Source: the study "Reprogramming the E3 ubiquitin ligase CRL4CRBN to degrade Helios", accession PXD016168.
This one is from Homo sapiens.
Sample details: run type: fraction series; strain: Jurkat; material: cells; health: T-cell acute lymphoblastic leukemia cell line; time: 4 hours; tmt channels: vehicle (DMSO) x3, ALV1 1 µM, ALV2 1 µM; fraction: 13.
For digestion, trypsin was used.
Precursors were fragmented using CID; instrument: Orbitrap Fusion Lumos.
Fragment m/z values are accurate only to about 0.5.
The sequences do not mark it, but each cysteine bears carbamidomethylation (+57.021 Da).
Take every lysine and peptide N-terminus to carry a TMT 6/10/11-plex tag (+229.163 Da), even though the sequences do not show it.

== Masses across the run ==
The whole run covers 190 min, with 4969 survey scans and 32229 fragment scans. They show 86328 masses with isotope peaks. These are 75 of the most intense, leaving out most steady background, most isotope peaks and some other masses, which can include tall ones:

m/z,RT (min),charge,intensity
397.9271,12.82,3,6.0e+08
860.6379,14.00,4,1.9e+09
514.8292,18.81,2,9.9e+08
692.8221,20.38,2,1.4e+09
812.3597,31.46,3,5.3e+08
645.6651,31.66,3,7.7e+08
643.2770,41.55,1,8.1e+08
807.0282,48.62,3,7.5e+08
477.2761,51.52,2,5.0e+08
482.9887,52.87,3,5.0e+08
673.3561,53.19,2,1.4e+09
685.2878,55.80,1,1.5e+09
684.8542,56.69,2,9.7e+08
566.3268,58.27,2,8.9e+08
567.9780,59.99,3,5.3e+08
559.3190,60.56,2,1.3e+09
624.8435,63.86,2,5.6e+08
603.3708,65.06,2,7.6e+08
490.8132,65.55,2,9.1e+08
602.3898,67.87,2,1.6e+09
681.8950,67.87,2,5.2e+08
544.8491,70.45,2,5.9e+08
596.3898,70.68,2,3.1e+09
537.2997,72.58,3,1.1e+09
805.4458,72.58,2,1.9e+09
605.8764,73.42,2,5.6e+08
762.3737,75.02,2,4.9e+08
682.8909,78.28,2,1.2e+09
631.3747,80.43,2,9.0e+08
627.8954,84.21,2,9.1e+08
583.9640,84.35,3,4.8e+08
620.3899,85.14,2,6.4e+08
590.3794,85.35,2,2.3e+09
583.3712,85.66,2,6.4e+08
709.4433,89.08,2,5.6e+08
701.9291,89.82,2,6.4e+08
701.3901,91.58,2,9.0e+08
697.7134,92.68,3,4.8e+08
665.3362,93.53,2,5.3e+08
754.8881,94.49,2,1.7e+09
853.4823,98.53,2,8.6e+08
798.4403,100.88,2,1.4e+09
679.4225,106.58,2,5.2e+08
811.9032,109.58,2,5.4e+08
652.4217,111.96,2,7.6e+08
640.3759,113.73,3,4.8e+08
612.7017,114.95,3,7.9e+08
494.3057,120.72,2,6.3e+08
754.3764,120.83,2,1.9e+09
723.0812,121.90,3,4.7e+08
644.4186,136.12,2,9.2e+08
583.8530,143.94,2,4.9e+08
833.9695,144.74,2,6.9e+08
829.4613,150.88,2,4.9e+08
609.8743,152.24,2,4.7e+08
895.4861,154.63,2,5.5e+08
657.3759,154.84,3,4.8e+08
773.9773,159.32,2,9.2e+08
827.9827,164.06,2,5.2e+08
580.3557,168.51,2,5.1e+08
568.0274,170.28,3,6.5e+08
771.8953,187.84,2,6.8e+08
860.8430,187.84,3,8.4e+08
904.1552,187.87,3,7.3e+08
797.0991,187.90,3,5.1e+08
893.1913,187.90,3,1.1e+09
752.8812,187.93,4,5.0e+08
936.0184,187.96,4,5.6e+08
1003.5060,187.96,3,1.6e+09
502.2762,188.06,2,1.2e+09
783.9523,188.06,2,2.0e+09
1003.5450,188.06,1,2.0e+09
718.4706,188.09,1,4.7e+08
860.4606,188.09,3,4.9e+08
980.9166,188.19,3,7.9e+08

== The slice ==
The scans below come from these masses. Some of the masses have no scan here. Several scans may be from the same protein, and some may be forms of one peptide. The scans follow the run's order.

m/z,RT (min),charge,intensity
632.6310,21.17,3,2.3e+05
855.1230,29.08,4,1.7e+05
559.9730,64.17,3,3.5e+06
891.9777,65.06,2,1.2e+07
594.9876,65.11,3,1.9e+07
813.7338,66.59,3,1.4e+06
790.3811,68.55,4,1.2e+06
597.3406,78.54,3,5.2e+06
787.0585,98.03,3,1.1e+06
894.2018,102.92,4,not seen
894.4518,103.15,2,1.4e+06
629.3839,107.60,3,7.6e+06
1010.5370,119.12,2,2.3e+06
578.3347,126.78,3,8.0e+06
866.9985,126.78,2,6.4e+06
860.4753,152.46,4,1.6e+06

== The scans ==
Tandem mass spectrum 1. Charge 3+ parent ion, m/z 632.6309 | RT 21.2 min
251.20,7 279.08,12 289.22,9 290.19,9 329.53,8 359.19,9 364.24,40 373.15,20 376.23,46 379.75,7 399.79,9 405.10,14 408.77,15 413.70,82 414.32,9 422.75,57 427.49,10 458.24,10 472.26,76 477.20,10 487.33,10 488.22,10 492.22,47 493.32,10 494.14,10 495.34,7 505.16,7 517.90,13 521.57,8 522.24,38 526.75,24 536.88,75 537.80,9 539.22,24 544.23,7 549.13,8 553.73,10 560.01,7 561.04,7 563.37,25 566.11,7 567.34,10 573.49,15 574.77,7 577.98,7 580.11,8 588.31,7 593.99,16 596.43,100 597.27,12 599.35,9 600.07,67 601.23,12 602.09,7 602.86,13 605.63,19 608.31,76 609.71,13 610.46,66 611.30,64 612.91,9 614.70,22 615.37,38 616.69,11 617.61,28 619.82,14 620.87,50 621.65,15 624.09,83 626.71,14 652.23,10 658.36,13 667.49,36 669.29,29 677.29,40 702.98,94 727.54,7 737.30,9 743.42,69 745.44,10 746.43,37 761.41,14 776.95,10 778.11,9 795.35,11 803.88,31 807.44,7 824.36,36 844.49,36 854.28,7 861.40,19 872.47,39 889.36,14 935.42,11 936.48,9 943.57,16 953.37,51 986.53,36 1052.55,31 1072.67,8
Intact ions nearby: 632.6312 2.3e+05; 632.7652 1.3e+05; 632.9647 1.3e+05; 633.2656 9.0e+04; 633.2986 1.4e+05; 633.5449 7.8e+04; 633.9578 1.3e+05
Peaks accounted for: y(2) (290.19) | y(3) (405.10) | y(4) (492.22) | y(5) (563.37) | y(6) (677.29) | y(7) (824.36) | y(8) (953.37) | y(9) (1052.55) | y(9)^2 (526.75) | y(11)^2 (619.82) | b(4) (658.36) | b(5) (745.44) | b(6) (844.49) | b(6)^2 (422.75) | b(7) (943.57) | b(7)^2 (472.26) | b(8) (1072.67) | b(8)^2 (536.88) | b(9)^2 (610.46) | b(10)^2 (667.49) | b(11)^2 (702.98) | b(12)^2 (746.43) | b(13)^2 (803.88) | b(14)^2 (861.40) | y(8)^2 or b(3)-H2O (477.20) | precursor-H2O^3 (626.71) | y(4) 13C (493.32)
Assignment: HAGYSVVEM[Oxidation]NASDDR
Conf.: 0.99

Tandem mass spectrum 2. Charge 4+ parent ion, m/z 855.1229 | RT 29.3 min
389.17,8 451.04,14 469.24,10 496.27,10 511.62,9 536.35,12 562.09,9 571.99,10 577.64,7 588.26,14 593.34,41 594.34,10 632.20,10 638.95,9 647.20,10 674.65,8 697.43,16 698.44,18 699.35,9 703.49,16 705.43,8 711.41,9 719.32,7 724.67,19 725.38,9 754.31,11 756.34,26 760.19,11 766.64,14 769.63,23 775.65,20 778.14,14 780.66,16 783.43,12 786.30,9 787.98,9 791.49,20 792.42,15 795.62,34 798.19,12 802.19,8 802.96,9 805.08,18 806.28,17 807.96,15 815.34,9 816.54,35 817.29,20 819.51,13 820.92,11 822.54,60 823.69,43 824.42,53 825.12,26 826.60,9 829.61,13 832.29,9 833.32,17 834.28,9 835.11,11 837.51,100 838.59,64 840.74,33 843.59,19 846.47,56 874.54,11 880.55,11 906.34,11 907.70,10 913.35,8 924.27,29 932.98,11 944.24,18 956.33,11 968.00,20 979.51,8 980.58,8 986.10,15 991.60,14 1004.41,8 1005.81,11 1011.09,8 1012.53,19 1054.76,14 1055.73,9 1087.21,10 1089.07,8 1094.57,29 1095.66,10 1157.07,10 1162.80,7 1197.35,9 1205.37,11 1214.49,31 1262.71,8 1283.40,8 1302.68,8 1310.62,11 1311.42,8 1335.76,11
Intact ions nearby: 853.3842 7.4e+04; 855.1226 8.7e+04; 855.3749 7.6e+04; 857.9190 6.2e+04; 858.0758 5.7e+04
Peaks accounted for: y(2) (536.35) | y(3) (593.34) | y(5) (817.29) | y(7) (991.60) | y(13)^2 (795.62) | y(15)^2 (880.55) | y(16)^2 (924.27) | y(18)^2 (1011.09) | y(18)^3 (674.65) | y(19)^2 (1054.76) | y(21)^2 (1162.80) | b(3) (588.26) | b(5) (816.54) | b(6) (979.51) | b(7) (1094.57) | b(9) (1310.62) | b(21)^2 (1214.49) | y(3) 13C (594.34) | b(7) 13C (1095.66) | b(9) 13C (1311.42)
Assignment: ENDIDYDSESSSSGLGHSSDDSSSHGCK
Conf.: 0.99

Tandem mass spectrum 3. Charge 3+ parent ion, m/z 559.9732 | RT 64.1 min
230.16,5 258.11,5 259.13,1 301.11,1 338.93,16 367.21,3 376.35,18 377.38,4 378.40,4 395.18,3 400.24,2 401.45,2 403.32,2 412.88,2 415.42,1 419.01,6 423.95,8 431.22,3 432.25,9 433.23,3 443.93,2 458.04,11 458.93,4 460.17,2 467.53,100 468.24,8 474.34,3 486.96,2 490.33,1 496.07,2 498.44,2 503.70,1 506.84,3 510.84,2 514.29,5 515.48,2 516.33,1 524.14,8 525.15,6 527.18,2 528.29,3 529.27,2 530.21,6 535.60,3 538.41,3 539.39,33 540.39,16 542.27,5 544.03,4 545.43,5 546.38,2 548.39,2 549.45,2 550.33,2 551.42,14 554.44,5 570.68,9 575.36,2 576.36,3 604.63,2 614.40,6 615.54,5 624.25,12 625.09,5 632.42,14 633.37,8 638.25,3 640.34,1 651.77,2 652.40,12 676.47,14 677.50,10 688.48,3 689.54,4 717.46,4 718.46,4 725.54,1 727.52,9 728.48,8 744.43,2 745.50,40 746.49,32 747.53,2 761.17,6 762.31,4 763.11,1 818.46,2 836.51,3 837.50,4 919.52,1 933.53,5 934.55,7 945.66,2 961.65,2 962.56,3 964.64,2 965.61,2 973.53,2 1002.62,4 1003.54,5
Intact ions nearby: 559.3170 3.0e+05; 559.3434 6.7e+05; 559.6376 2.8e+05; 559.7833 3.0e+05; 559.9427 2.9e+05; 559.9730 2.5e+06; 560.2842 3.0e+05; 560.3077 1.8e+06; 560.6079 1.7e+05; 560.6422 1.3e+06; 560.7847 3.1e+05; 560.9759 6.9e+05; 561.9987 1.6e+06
Peaks accounted for: y(1) (376.35) | y(2) (539.39) | y(3) (676.47) | y(3)^2 (338.93) | y(4) (836.51) | y(5) (933.53) | y(5)^2 (467.53) | y(8)^2 (624.25) | b(2) (432.25) | b(3) (545.43) | b(4) (632.42) | b(5) (745.50) | b(7) (1002.62) | b(8)^2 (570.68) | y(4)-H2O (818.46) | b(4)-H2O (614.40) | b(5)-H2O (727.52) | y(1) 13C (377.38) | b(2) 13C (433.23) | y(2) 13C (540.39) | b(3) 13C (546.38) | b(4) 13C (633.37)
Assignment: SDISIPCHYK
Conf.: 0.99

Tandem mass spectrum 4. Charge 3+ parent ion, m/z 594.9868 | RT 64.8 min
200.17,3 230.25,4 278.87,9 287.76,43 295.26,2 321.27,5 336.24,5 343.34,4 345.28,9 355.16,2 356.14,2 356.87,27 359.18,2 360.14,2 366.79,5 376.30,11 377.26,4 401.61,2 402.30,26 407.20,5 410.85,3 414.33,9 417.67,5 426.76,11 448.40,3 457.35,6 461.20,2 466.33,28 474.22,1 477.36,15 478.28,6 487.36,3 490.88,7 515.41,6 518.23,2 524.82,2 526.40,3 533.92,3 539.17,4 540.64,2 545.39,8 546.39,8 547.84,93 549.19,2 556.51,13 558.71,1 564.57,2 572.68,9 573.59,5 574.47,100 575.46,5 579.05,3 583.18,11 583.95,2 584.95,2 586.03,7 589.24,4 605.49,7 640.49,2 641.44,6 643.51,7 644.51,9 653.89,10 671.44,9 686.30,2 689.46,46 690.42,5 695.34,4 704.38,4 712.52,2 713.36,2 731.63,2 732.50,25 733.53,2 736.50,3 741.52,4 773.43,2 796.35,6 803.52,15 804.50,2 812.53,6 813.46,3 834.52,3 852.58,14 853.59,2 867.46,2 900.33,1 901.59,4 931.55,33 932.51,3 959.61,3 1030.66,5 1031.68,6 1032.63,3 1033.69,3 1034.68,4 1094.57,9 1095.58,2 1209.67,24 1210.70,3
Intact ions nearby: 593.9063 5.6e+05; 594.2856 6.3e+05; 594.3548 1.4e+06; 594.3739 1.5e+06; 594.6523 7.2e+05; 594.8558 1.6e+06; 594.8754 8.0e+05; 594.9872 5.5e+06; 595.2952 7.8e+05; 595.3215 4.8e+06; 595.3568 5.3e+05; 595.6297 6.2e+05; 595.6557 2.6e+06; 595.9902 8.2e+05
Peaks accounted for: y(1) (376.30) | y(2) (477.36) | y(3) (574.47) | y(3)^2 (287.76) | y(4) (689.46) | y(4)^2 (345.28) | y(5) (852.58) | y(5)^2 (426.76) | y(6)^2 (490.88) | y(7)^2 (526.40) | b(1) (343.34) | b(2) (414.33) | b(3) (515.41) | b(5) (732.50) | b(6) (803.52) | b(6)^2 (402.30) | b(7) (931.55) | b(7)^2 (466.33) | b(8) (1094.57) | b(8)^2 (547.84) | b(9) (1209.67) | b(9)^2 (605.49) | b(10)^2 (653.89) | y(3)-H2O (556.51) | y(4)-H2O (671.44) | y(5)-H2O (834.52) | a(3) (487.36) | y(2) 13C (478.28) | y(3) 13C (575.46) | y(4) 13C (690.42) | b(5) 13C (733.53) | b(6) 13C (804.50) | y(5) 13C (853.59) | b(7) 13C (932.51) | b(8) 13C (1095.58) | b(9) 13C (1210.70)
Assignment: LATGCAQYDPTK
Conf.: 0.99

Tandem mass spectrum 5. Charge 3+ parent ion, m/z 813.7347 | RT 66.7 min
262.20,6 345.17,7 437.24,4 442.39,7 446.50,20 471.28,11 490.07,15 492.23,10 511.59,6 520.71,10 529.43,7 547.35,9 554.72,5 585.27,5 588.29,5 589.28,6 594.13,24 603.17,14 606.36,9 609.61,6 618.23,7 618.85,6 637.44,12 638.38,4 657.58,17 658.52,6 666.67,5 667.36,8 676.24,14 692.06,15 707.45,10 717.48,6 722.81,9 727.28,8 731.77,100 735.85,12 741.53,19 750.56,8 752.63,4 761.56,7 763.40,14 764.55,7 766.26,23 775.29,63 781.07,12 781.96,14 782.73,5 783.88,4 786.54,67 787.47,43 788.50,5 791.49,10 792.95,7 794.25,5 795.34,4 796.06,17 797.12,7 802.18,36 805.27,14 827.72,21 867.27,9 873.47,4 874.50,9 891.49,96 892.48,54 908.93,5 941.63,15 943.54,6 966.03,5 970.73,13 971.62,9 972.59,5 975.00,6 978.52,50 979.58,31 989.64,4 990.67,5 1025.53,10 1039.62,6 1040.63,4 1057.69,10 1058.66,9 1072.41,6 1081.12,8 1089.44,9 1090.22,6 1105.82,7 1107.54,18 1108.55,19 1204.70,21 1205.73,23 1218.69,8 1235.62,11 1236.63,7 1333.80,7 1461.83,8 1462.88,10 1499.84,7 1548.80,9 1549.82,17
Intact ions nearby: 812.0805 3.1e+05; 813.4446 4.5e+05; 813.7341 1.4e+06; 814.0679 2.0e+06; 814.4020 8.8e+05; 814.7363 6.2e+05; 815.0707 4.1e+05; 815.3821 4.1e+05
Peaks accounted for: y(2) (262.20) | y(4) (492.23) | y(5) (606.36) | y(6) (707.45) | y(8) (891.49) | y(8)^2 (446.50) | y(9) (978.52) | y(9)^2 (490.07) | y(10) (1107.54) | y(11) (1235.62) | y(12)^2 (692.06) | y(15)^2 (827.72) | b(2) (442.39) | b(3) (529.43) | b(4) (657.58) | b(5) (786.54) | b(7) (970.73) | b(8) (1057.69) | b(9) (1204.70) | b(11) (1461.83) | b(11)^2 (731.77) | b(12) (1548.80) | b(12)^2 (775.29) | b(14)^2 (867.27) | y(5)-H2O (588.29) | y(5)-NH3 (589.28) | y(8)-H2O (873.47) | y(8)-NH3 (874.50) | b(8)-H2O (1039.62) | b(18)^2 or y(10)-H2O (1089.44) | b(4) 13C (658.52) | b(5) 13C (787.47) | y(8) 13C (892.48) | b(7) 13C (971.62) | y(9) 13C (979.58) | y(11) 13C (1236.63)
Assignment: VLSQEPSSFQESPSTNTESR
Conf.: 0.99

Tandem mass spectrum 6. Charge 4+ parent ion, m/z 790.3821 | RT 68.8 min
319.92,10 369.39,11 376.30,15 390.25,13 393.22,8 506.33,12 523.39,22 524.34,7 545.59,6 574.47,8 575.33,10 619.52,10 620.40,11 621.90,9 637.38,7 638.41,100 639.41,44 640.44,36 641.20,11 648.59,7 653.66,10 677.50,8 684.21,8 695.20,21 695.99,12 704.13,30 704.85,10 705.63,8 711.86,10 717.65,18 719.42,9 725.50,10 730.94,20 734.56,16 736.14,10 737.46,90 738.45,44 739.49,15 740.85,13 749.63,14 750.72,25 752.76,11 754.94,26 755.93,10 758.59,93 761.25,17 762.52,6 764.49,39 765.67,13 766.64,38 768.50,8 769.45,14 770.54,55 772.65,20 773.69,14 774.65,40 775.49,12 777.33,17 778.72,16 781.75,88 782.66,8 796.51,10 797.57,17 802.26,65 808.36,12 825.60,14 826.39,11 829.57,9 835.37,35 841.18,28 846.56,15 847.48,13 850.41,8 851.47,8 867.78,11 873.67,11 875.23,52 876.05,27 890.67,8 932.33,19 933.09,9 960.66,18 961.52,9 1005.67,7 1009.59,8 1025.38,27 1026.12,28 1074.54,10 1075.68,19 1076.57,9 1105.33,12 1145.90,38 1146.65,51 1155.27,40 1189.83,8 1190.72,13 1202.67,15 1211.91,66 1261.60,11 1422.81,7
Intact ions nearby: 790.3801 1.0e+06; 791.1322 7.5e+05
Peaks accounted for: no assignments
Assignment: no reliable match

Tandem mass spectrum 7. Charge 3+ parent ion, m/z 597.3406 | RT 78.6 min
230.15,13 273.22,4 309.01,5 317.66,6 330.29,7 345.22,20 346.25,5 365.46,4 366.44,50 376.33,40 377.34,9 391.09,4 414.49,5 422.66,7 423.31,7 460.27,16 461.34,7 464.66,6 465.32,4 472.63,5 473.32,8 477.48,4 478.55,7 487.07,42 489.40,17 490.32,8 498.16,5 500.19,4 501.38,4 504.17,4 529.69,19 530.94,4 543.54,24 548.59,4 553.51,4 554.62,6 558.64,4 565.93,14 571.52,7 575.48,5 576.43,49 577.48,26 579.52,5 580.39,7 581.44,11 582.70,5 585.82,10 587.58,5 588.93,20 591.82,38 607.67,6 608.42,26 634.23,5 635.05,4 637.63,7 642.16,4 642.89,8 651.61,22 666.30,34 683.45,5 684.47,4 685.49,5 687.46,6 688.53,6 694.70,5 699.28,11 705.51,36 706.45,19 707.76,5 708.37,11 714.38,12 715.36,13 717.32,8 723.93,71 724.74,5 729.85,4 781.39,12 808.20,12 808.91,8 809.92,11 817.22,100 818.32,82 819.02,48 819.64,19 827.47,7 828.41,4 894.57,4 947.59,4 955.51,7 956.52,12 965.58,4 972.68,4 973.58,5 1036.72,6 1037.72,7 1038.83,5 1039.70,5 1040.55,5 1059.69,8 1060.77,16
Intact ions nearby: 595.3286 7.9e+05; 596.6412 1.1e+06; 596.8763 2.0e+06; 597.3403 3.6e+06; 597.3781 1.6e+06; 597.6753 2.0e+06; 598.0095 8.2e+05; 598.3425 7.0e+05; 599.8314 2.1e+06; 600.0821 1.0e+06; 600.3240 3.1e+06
Peaks accounted for: y(1) (376.33) | y(2) (489.40) | y(3) (576.43) | y(4) (705.51) | y(7) (1059.69) | y(9)^2 (666.30) | b(1) (345.22) | b(2) (460.27) | b(4)^2 (366.44) | b(6)^2 (487.07) | b(7)^2 (543.54) | b(9)^2 (651.61) | y(4)-H2O (687.46) | b(4)-NH3 (714.38) | y(1) 13C (377.34) | y(4) 13C (706.45)
Assignment: DDRDLQIESLK
Conf.: 0.99

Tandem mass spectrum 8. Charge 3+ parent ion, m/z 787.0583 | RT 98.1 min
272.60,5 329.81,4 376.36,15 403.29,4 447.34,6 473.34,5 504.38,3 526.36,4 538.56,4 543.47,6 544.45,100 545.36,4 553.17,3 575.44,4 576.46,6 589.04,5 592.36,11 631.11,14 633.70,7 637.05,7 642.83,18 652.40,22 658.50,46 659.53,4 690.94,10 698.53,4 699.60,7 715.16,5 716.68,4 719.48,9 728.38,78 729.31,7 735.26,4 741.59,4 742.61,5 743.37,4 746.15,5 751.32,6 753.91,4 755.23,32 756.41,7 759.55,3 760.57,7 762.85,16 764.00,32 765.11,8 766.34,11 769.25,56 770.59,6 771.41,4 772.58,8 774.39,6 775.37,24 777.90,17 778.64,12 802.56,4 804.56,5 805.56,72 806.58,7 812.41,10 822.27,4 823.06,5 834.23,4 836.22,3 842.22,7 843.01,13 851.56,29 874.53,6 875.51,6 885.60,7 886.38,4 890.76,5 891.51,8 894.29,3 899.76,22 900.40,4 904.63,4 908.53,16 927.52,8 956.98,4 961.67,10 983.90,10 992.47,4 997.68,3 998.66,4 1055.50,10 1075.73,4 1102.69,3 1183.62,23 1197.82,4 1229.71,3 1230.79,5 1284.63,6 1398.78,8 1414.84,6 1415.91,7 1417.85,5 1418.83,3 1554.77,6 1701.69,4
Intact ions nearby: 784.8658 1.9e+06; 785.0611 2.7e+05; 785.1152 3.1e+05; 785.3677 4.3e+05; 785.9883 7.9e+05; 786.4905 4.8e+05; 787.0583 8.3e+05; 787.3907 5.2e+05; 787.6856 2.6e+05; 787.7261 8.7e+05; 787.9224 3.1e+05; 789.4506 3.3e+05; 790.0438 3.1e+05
Peaks accounted for: y(1) (376.36) | y(2) (447.34) | y(3) (544.45) | y(4) (658.50) | y(4)^2 (329.81) | y(5) (805.56) | y(5)^2 (403.29) | y(6) (904.63) | y(7) (961.67) | y(8) (1075.73) | y(8)^2 (538.56) | y(9)^2 (589.04) | y(12)^2 (774.39) | b(3) (652.40) | b(4) (812.41) | b(5) (927.52) | b(6) (1055.50) | b(7) (1183.62) | b(7)^2 (592.36) | b(8) (1284.63) | b(8)^2 (642.83) | b(9) (1398.78) | b(10)^2 (728.38) | b(11) (1554.77) | b(11)^2 (777.90) | b(12)^2 (851.56) | b(13)^2 (908.53) | b(14)^2 (956.98) | y(11)-H2O (1414.84) | b(9)-H2O^2 (690.94) | b(10)-H2O^2 (719.48) | b(11)-H2O^2 (769.25) | b(13)-H2O^2 (899.76) | y(3) 13C (545.36) | y(4) 13C (659.53) | y(5) 13C (806.58)
Assignment: CYVCDQQTNGVFNPAK
Conf.: 0.99

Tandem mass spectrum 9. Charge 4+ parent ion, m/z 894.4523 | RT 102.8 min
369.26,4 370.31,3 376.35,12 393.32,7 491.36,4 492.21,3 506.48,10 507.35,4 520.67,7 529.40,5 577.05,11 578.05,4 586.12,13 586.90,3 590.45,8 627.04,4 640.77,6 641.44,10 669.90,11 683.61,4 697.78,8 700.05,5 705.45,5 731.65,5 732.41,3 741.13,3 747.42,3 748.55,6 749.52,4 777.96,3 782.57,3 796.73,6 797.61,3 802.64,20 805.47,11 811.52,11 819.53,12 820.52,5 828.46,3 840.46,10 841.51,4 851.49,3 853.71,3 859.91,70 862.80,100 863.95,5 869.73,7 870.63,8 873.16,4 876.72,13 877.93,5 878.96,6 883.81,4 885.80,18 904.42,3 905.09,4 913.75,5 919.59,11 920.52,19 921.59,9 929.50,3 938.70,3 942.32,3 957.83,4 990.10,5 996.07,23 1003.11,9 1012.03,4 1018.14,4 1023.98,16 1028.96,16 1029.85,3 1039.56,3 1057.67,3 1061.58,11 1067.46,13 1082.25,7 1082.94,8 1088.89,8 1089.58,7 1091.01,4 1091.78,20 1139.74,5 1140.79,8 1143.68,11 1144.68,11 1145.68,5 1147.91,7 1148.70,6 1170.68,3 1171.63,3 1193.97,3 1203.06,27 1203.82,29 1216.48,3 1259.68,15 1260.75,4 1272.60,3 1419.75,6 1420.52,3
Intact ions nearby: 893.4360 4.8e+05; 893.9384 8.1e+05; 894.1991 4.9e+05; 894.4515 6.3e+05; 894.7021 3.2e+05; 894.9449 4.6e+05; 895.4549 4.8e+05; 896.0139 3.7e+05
Peaks accounted for: y(1) (376.35) | y(2) (491.36) | y(3) (590.45) | y(4) (705.45) | y(5) (819.53) | y(6) (920.52) | y(7) (1057.67) | y(8) (1170.68) | y(8)^2 (586.12) | y(17)^2 (1091.78) | y(25)^3 (1023.98) | b(1) (393.32) | b(2) (506.48) | b(5) (828.46) | b(8) (1143.68) | b(12)^2 (805.47) | b(15)^2 (1003.11) | b(19)^2 (1203.06) | b(19)^3 (802.64) | b(20)^2 (1259.68) | b(20)^3 (840.46) | b(21)^3 (885.80) | b(24)^3 (996.07) | b(25)^3 (1028.96) | b(26)^3 (1067.46) | b(5)-NH3 or y(19)^3 (811.52) | b(2) 13C (507.35) | y(5) 13C (820.52) | y(6) 13C (921.59) | y(8) 13C (1171.63)
Assignment: YLPPQTVDHISQ[Deamidated]EHEGDLDLHTNDVDK
Conf.: 0.80
Other candidates: YLPPQ[Deamidated]TVDHISQEHEGDLDLHTNDVDK - 0.05

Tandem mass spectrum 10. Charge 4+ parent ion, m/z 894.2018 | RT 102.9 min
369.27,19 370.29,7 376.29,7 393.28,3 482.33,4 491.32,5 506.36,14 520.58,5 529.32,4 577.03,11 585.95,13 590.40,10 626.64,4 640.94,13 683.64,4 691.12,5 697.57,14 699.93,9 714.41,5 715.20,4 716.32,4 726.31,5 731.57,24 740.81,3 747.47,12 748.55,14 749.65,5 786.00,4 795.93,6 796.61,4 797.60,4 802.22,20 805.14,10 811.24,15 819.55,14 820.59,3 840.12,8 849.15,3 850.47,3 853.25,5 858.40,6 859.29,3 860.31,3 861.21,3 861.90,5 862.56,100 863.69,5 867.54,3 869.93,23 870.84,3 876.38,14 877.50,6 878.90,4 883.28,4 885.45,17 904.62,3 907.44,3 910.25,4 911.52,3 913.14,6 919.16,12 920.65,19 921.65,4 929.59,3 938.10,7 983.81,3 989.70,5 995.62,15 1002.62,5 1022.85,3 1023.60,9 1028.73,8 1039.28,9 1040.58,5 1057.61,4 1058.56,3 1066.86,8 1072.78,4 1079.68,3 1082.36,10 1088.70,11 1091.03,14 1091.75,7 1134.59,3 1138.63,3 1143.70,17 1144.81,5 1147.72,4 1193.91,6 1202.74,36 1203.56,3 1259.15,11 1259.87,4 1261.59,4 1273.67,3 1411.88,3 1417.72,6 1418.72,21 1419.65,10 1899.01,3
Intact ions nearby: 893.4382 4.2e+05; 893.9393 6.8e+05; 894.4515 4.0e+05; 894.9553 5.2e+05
Peaks accounted for: y(1) (376.29) | y(2) (491.32) | y(3) (590.40) | y(5) (819.55) | y(6) (920.65) | y(7) (1057.61) | y(8)^2 (585.95) | y(10)^2 (699.93) | y(12)^2 (786.00) | y(13)^2 (850.47) | y(14)^2 (919.16) | y(15)^2 (983.81) | y(17)^2 (1091.03) | y(18)^2 (1147.72) | y(19)^3 (811.24) | y(20)^2 (1273.67) | y(25)^3 (1023.60) | b(1) (393.28) | b(2) (506.36) | b(6) (929.59) | b(7) (1028.73) | b(8) (1143.70) | b(9)^2 (640.94) | b(10)^2 (697.57) | b(12)^2 (805.14) | b(13)^2 (869.93) | b(14)^2 (938.10) | b(15)^2 (1002.62) | b(17)^2 (1088.70) | b(19)^2 (1202.74) | b(19)^3 (802.22) | b(20)^2 (1259.15) | b(20)^3 (840.12) | b(24)^3 (995.62) | y(7)-NH3 (1040.58) | y(17)-H2O^2 (1082.36) | b(6)-H2O (911.52) | y(5) 13C (820.59) | y(6) 13C (921.65) | y(7) 13C (1058.56) | b(8) 13C (1144.81)
Assignment: YLPPQTVDHISQEHEGDLDLHTNDVDK
Conf.: 0.98

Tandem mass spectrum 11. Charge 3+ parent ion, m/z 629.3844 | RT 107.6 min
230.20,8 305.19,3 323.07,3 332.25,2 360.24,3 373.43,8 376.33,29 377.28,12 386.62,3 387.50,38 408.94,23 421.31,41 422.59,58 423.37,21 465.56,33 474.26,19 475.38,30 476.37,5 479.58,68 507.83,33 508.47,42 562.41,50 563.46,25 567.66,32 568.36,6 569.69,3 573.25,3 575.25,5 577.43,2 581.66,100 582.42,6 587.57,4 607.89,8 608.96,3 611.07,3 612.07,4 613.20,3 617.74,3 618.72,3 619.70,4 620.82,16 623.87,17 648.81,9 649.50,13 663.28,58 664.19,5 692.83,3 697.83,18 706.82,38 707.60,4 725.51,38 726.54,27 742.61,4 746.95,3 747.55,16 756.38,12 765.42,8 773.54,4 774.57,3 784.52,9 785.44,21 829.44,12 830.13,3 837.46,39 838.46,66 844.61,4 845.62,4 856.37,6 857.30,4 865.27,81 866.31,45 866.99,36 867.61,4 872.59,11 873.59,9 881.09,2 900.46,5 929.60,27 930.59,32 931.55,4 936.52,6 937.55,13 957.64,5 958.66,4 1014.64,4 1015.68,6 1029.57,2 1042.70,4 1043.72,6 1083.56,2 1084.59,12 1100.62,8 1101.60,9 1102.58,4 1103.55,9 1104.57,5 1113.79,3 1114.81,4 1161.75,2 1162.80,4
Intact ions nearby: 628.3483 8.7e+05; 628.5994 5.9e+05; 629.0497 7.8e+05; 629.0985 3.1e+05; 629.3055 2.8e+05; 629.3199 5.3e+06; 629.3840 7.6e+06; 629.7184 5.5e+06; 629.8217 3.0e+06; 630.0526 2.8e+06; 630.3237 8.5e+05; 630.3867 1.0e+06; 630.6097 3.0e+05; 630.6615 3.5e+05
Peaks accounted for: y(1) (376.33) | y(2) (475.38) | y(3) (562.41) | y(4) (725.51) | y(5) (872.59) | y(6) (929.60) | y(6)^2 (465.56) | y(7) (1042.70) | y(8) (1113.79) | b(1) (587.57) | b(3) (773.54) | b(3)^2 (387.50) | b(4) (844.61) | b(5) (957.64) | b(5)^2 (479.58) | b(6) (1014.64) | b(6)^2 (507.83) | b(7) (1161.75) | b(7)^2 (581.66) | b(8)^2 (663.28) | b(9)^2 (706.82) | b(10)^2 or b(3)-NH3 (756.38) | y(2) 13C (476.37) | y(3) 13C (563.46)
Assignment: KGEAIGFYSVK
Conf.: 0.99

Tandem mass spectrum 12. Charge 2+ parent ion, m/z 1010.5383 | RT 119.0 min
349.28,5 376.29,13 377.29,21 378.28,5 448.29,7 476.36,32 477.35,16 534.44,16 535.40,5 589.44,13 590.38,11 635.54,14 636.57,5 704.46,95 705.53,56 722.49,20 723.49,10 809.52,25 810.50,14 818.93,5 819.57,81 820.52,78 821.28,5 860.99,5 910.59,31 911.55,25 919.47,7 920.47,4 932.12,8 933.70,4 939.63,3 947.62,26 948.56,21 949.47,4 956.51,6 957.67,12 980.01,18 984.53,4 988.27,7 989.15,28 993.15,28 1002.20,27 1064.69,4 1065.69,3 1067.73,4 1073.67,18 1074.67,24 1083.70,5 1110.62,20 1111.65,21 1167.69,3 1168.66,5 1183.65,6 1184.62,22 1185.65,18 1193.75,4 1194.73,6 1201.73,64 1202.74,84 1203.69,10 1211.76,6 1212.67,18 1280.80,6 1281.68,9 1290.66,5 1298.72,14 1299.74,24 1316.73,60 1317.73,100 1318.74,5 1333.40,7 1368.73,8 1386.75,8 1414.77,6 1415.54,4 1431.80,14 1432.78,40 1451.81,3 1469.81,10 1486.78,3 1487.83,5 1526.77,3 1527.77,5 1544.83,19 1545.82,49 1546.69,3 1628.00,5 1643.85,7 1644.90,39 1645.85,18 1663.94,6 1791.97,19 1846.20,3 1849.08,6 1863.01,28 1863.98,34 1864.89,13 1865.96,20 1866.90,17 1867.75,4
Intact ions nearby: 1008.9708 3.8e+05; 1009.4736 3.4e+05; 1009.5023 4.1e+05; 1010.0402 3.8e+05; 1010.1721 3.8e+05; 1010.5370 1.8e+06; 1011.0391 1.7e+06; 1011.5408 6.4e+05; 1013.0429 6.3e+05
Peaks accounted for: y(1) (376.29) | y(3) (534.44) | y(4) (635.54) | y(5) (722.49) | y(6) (809.52) | y(7) (910.59) | y(8) (1073.67) | y(9) (1201.73) | y(10) (1316.73) | y(11) (1431.80) | y(12) (1544.83) | y(13) (1643.85) | b(1) (377.29) | b(2) (476.36) | b(3) (589.44) | b(4) (704.46) | b(5) (819.57) | b(6) (947.62) | b(7) (1110.62) | b(8) (1211.76) | b(9) (1298.72) | b(11) (1486.78) | b(13) (1644.90) | y(9)-NH3 (1184.62) | y(10)-NH3 (1299.74) | y(11)-NH3 (1414.77) | y(12)-NH3 (1527.77) | b(8)-H2O (1193.75) | b(8)-NH3 (1194.73) | b(9)-H2O (1280.80) | b(9)-NH3 (1281.68) | b(10)-NH3 (1368.73) | b(11)-NH3 (1469.81) | a(1) (349.28) | a(2) (448.29) | b(1) 13C (378.28) | y(3) 13C (535.40) | y(4) 13C (636.57) | b(4) 13C (705.53) | y(5) 13C (723.49) | y(6) 13C (810.50) | y(9)-NH3 13C (1185.65) | b(13) 13C (1645.85)
Assignment: FVLDDQYTSSTGTK
Conf.: 0.99

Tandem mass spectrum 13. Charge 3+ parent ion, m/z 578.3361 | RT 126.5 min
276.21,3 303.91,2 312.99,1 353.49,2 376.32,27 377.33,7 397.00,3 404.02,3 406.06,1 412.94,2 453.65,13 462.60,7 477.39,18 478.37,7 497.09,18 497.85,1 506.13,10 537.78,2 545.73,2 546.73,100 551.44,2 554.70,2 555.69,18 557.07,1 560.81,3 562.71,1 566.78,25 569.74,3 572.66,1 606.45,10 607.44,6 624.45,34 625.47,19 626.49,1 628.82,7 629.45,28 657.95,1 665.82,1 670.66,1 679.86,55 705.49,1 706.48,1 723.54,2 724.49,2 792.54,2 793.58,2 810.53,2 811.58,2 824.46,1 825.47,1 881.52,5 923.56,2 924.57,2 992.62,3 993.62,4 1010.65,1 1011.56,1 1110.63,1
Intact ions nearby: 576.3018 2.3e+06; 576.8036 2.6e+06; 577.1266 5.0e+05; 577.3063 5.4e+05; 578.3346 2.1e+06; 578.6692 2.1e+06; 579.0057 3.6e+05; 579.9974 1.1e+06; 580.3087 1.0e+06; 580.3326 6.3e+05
Peaks accounted for: y(1) (376.32) | y(2) (477.39) | y(3) (624.45) | y(5) (810.53) | b(7)^2 (462.60) | b(9)^2 (555.69) | b(11)^2 (679.86) | y(3)-H2O (606.45) | y(5)-NH3 (793.58) | b(9)-H2O^2 (546.73) | b(8)-H2O^2 or y(7)-H2O^2 (497.09) | y(7)^2 or b(8)^2 (506.13) | y(1) 13C (377.33) | y(2) 13C (478.37)
Assignment: TAGTYTVSVFTK
Conf.: 0.99

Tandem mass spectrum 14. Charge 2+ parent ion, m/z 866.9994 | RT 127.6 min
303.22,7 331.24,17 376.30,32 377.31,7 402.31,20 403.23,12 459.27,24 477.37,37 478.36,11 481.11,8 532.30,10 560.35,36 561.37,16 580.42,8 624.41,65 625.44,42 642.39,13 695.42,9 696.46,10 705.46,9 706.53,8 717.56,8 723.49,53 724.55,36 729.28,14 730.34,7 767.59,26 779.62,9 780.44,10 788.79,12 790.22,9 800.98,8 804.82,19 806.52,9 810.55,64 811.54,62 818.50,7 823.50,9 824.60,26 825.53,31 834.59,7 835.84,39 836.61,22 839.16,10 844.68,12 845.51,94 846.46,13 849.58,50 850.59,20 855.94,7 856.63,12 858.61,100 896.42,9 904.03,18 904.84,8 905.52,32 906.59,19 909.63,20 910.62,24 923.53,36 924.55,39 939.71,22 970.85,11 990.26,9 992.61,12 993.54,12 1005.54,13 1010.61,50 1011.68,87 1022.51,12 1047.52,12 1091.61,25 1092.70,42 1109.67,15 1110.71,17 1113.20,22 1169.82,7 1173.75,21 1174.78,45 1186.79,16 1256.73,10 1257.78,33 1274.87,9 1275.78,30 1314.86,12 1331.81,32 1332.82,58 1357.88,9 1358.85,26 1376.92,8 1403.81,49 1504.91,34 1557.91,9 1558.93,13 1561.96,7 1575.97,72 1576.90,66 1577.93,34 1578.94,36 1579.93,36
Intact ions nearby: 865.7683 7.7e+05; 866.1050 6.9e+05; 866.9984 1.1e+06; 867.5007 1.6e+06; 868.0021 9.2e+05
Same neutral mass as scan 13, at another charge. Shared peaks include that scan's y(1), y(2), y(3) and y(5).
Peaks accounted for: y(1) (376.30) | y(2) (477.37) | y(3) (624.41) | y(4) (723.49) | y(5) (810.55) | y(6) (909.63) | y(7) (1010.61) | y(8) (1173.75) | y(9) (1274.87) | y(10) (1331.81) | b(1) (331.24) | b(2) (402.31) | b(3) (459.27) | b(4) (560.35) | b(6) (824.60) | b(7) (923.53) | b(9) (1109.67) | b(10) (1256.73) | b(11) (1357.88) | b(6)-H2O (806.52) | b(7)-H2O (905.52) | b(9)-H2O (1091.61) | a(1) (303.22) | a(4) (532.30) | a(5) (695.42) | y(4)-H2O or b(5)-H2O (705.46) | y(7)-H2O or b(8)-H2O (992.61) | y(1) 13C (377.31) | y(2) 13C (478.36) | b(4) 13C (561.37) | b(7)-H2O 13C (906.59)
Assignment: TAGTYTVSVFTK
Conf.: 0.99

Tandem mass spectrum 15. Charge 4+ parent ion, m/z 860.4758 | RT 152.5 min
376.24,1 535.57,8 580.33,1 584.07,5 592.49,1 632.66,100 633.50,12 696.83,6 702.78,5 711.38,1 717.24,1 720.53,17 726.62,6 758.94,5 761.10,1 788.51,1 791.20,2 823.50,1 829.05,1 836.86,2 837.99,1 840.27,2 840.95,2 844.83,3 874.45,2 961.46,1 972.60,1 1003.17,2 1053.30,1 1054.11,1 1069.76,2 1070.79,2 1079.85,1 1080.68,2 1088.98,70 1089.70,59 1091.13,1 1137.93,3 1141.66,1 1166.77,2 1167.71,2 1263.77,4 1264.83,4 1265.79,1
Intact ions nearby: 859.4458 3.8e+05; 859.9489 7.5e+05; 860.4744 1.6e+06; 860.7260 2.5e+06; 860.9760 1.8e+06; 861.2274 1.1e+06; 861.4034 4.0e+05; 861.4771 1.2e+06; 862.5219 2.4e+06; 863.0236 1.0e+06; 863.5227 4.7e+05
Peaks accounted for: y(8)^2 (535.57) | y(9) (1166.77) | y(9)^2 (584.07) | y(10) (1263.77) | y(10)^2 (632.66) | b(17)^3 (702.78) | b(18)^2 (1088.98) | b(18)-H2O^3 or b(18)-NH3^3 (720.53) | y(10) 13C (1264.83)
Assignment: TTIPHALLTWRPNSGETAPPPPSPVSEK
Conf.: 0.90

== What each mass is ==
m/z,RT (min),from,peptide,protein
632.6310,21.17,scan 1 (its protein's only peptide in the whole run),HAGYSVVEM[Oxidation]NASDDR,CHTF18 (rests on one peptide)
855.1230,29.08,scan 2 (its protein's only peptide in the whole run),ENDIDYDSESSSSGLGHSSDDSSSHGCK,SNX10 (rests on one peptide)
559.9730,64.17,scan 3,SDISIPCHYK,ITK
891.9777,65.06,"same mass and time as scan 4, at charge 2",LATGCAQYDPTK,ITK
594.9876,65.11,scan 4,LATGCAQYDPTK,ITK
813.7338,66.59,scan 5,VLSQEPSSFQESPSTNTESR,CHD6
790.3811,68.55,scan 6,unlabelled,-
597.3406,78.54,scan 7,DDRDLQIESLK,HIP1R
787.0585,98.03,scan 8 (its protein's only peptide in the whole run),CYVCDQQTNGVFNPAK,RNF113A (rests on one peptide)
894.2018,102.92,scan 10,YLPPQTVDHISQEHEGDLDLHTNDVDK,ARFGEF1
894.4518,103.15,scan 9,YLPPQTVDHISQ[Deamidated]EHEGDLDLHTNDVDK (uncertain),ARFGEF1
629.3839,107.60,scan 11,KGEAIGFYSVK,FAM169A
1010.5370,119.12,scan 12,FVLDDQYTSSTGTK,ITK
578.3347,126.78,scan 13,TAGTYTVSVFTK,ITK
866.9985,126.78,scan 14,TAGTYTVSVFTK,ITK
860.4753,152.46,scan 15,TTIPHALLTWRPNSGETAPPPPSPVSEK,ARFGEF1

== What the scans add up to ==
- Scans 3, 4, 12, 13 and 14: 4 peptides of Tyrosine-protein kinase ITK/TSK (ITK, Q08881). These scans cover residues 68-77, 139-150, 269-280 and 506-519 of its 620 residues.
- Scans 9, 10 and 15: 2 peptides of Brefeldin A-inhibited guanine nucleotide-exchange protein 1 (ARFGEF1, Q9Y6D6). These scans cover residues 248-274 and 1533-1560 of its 1849 residues.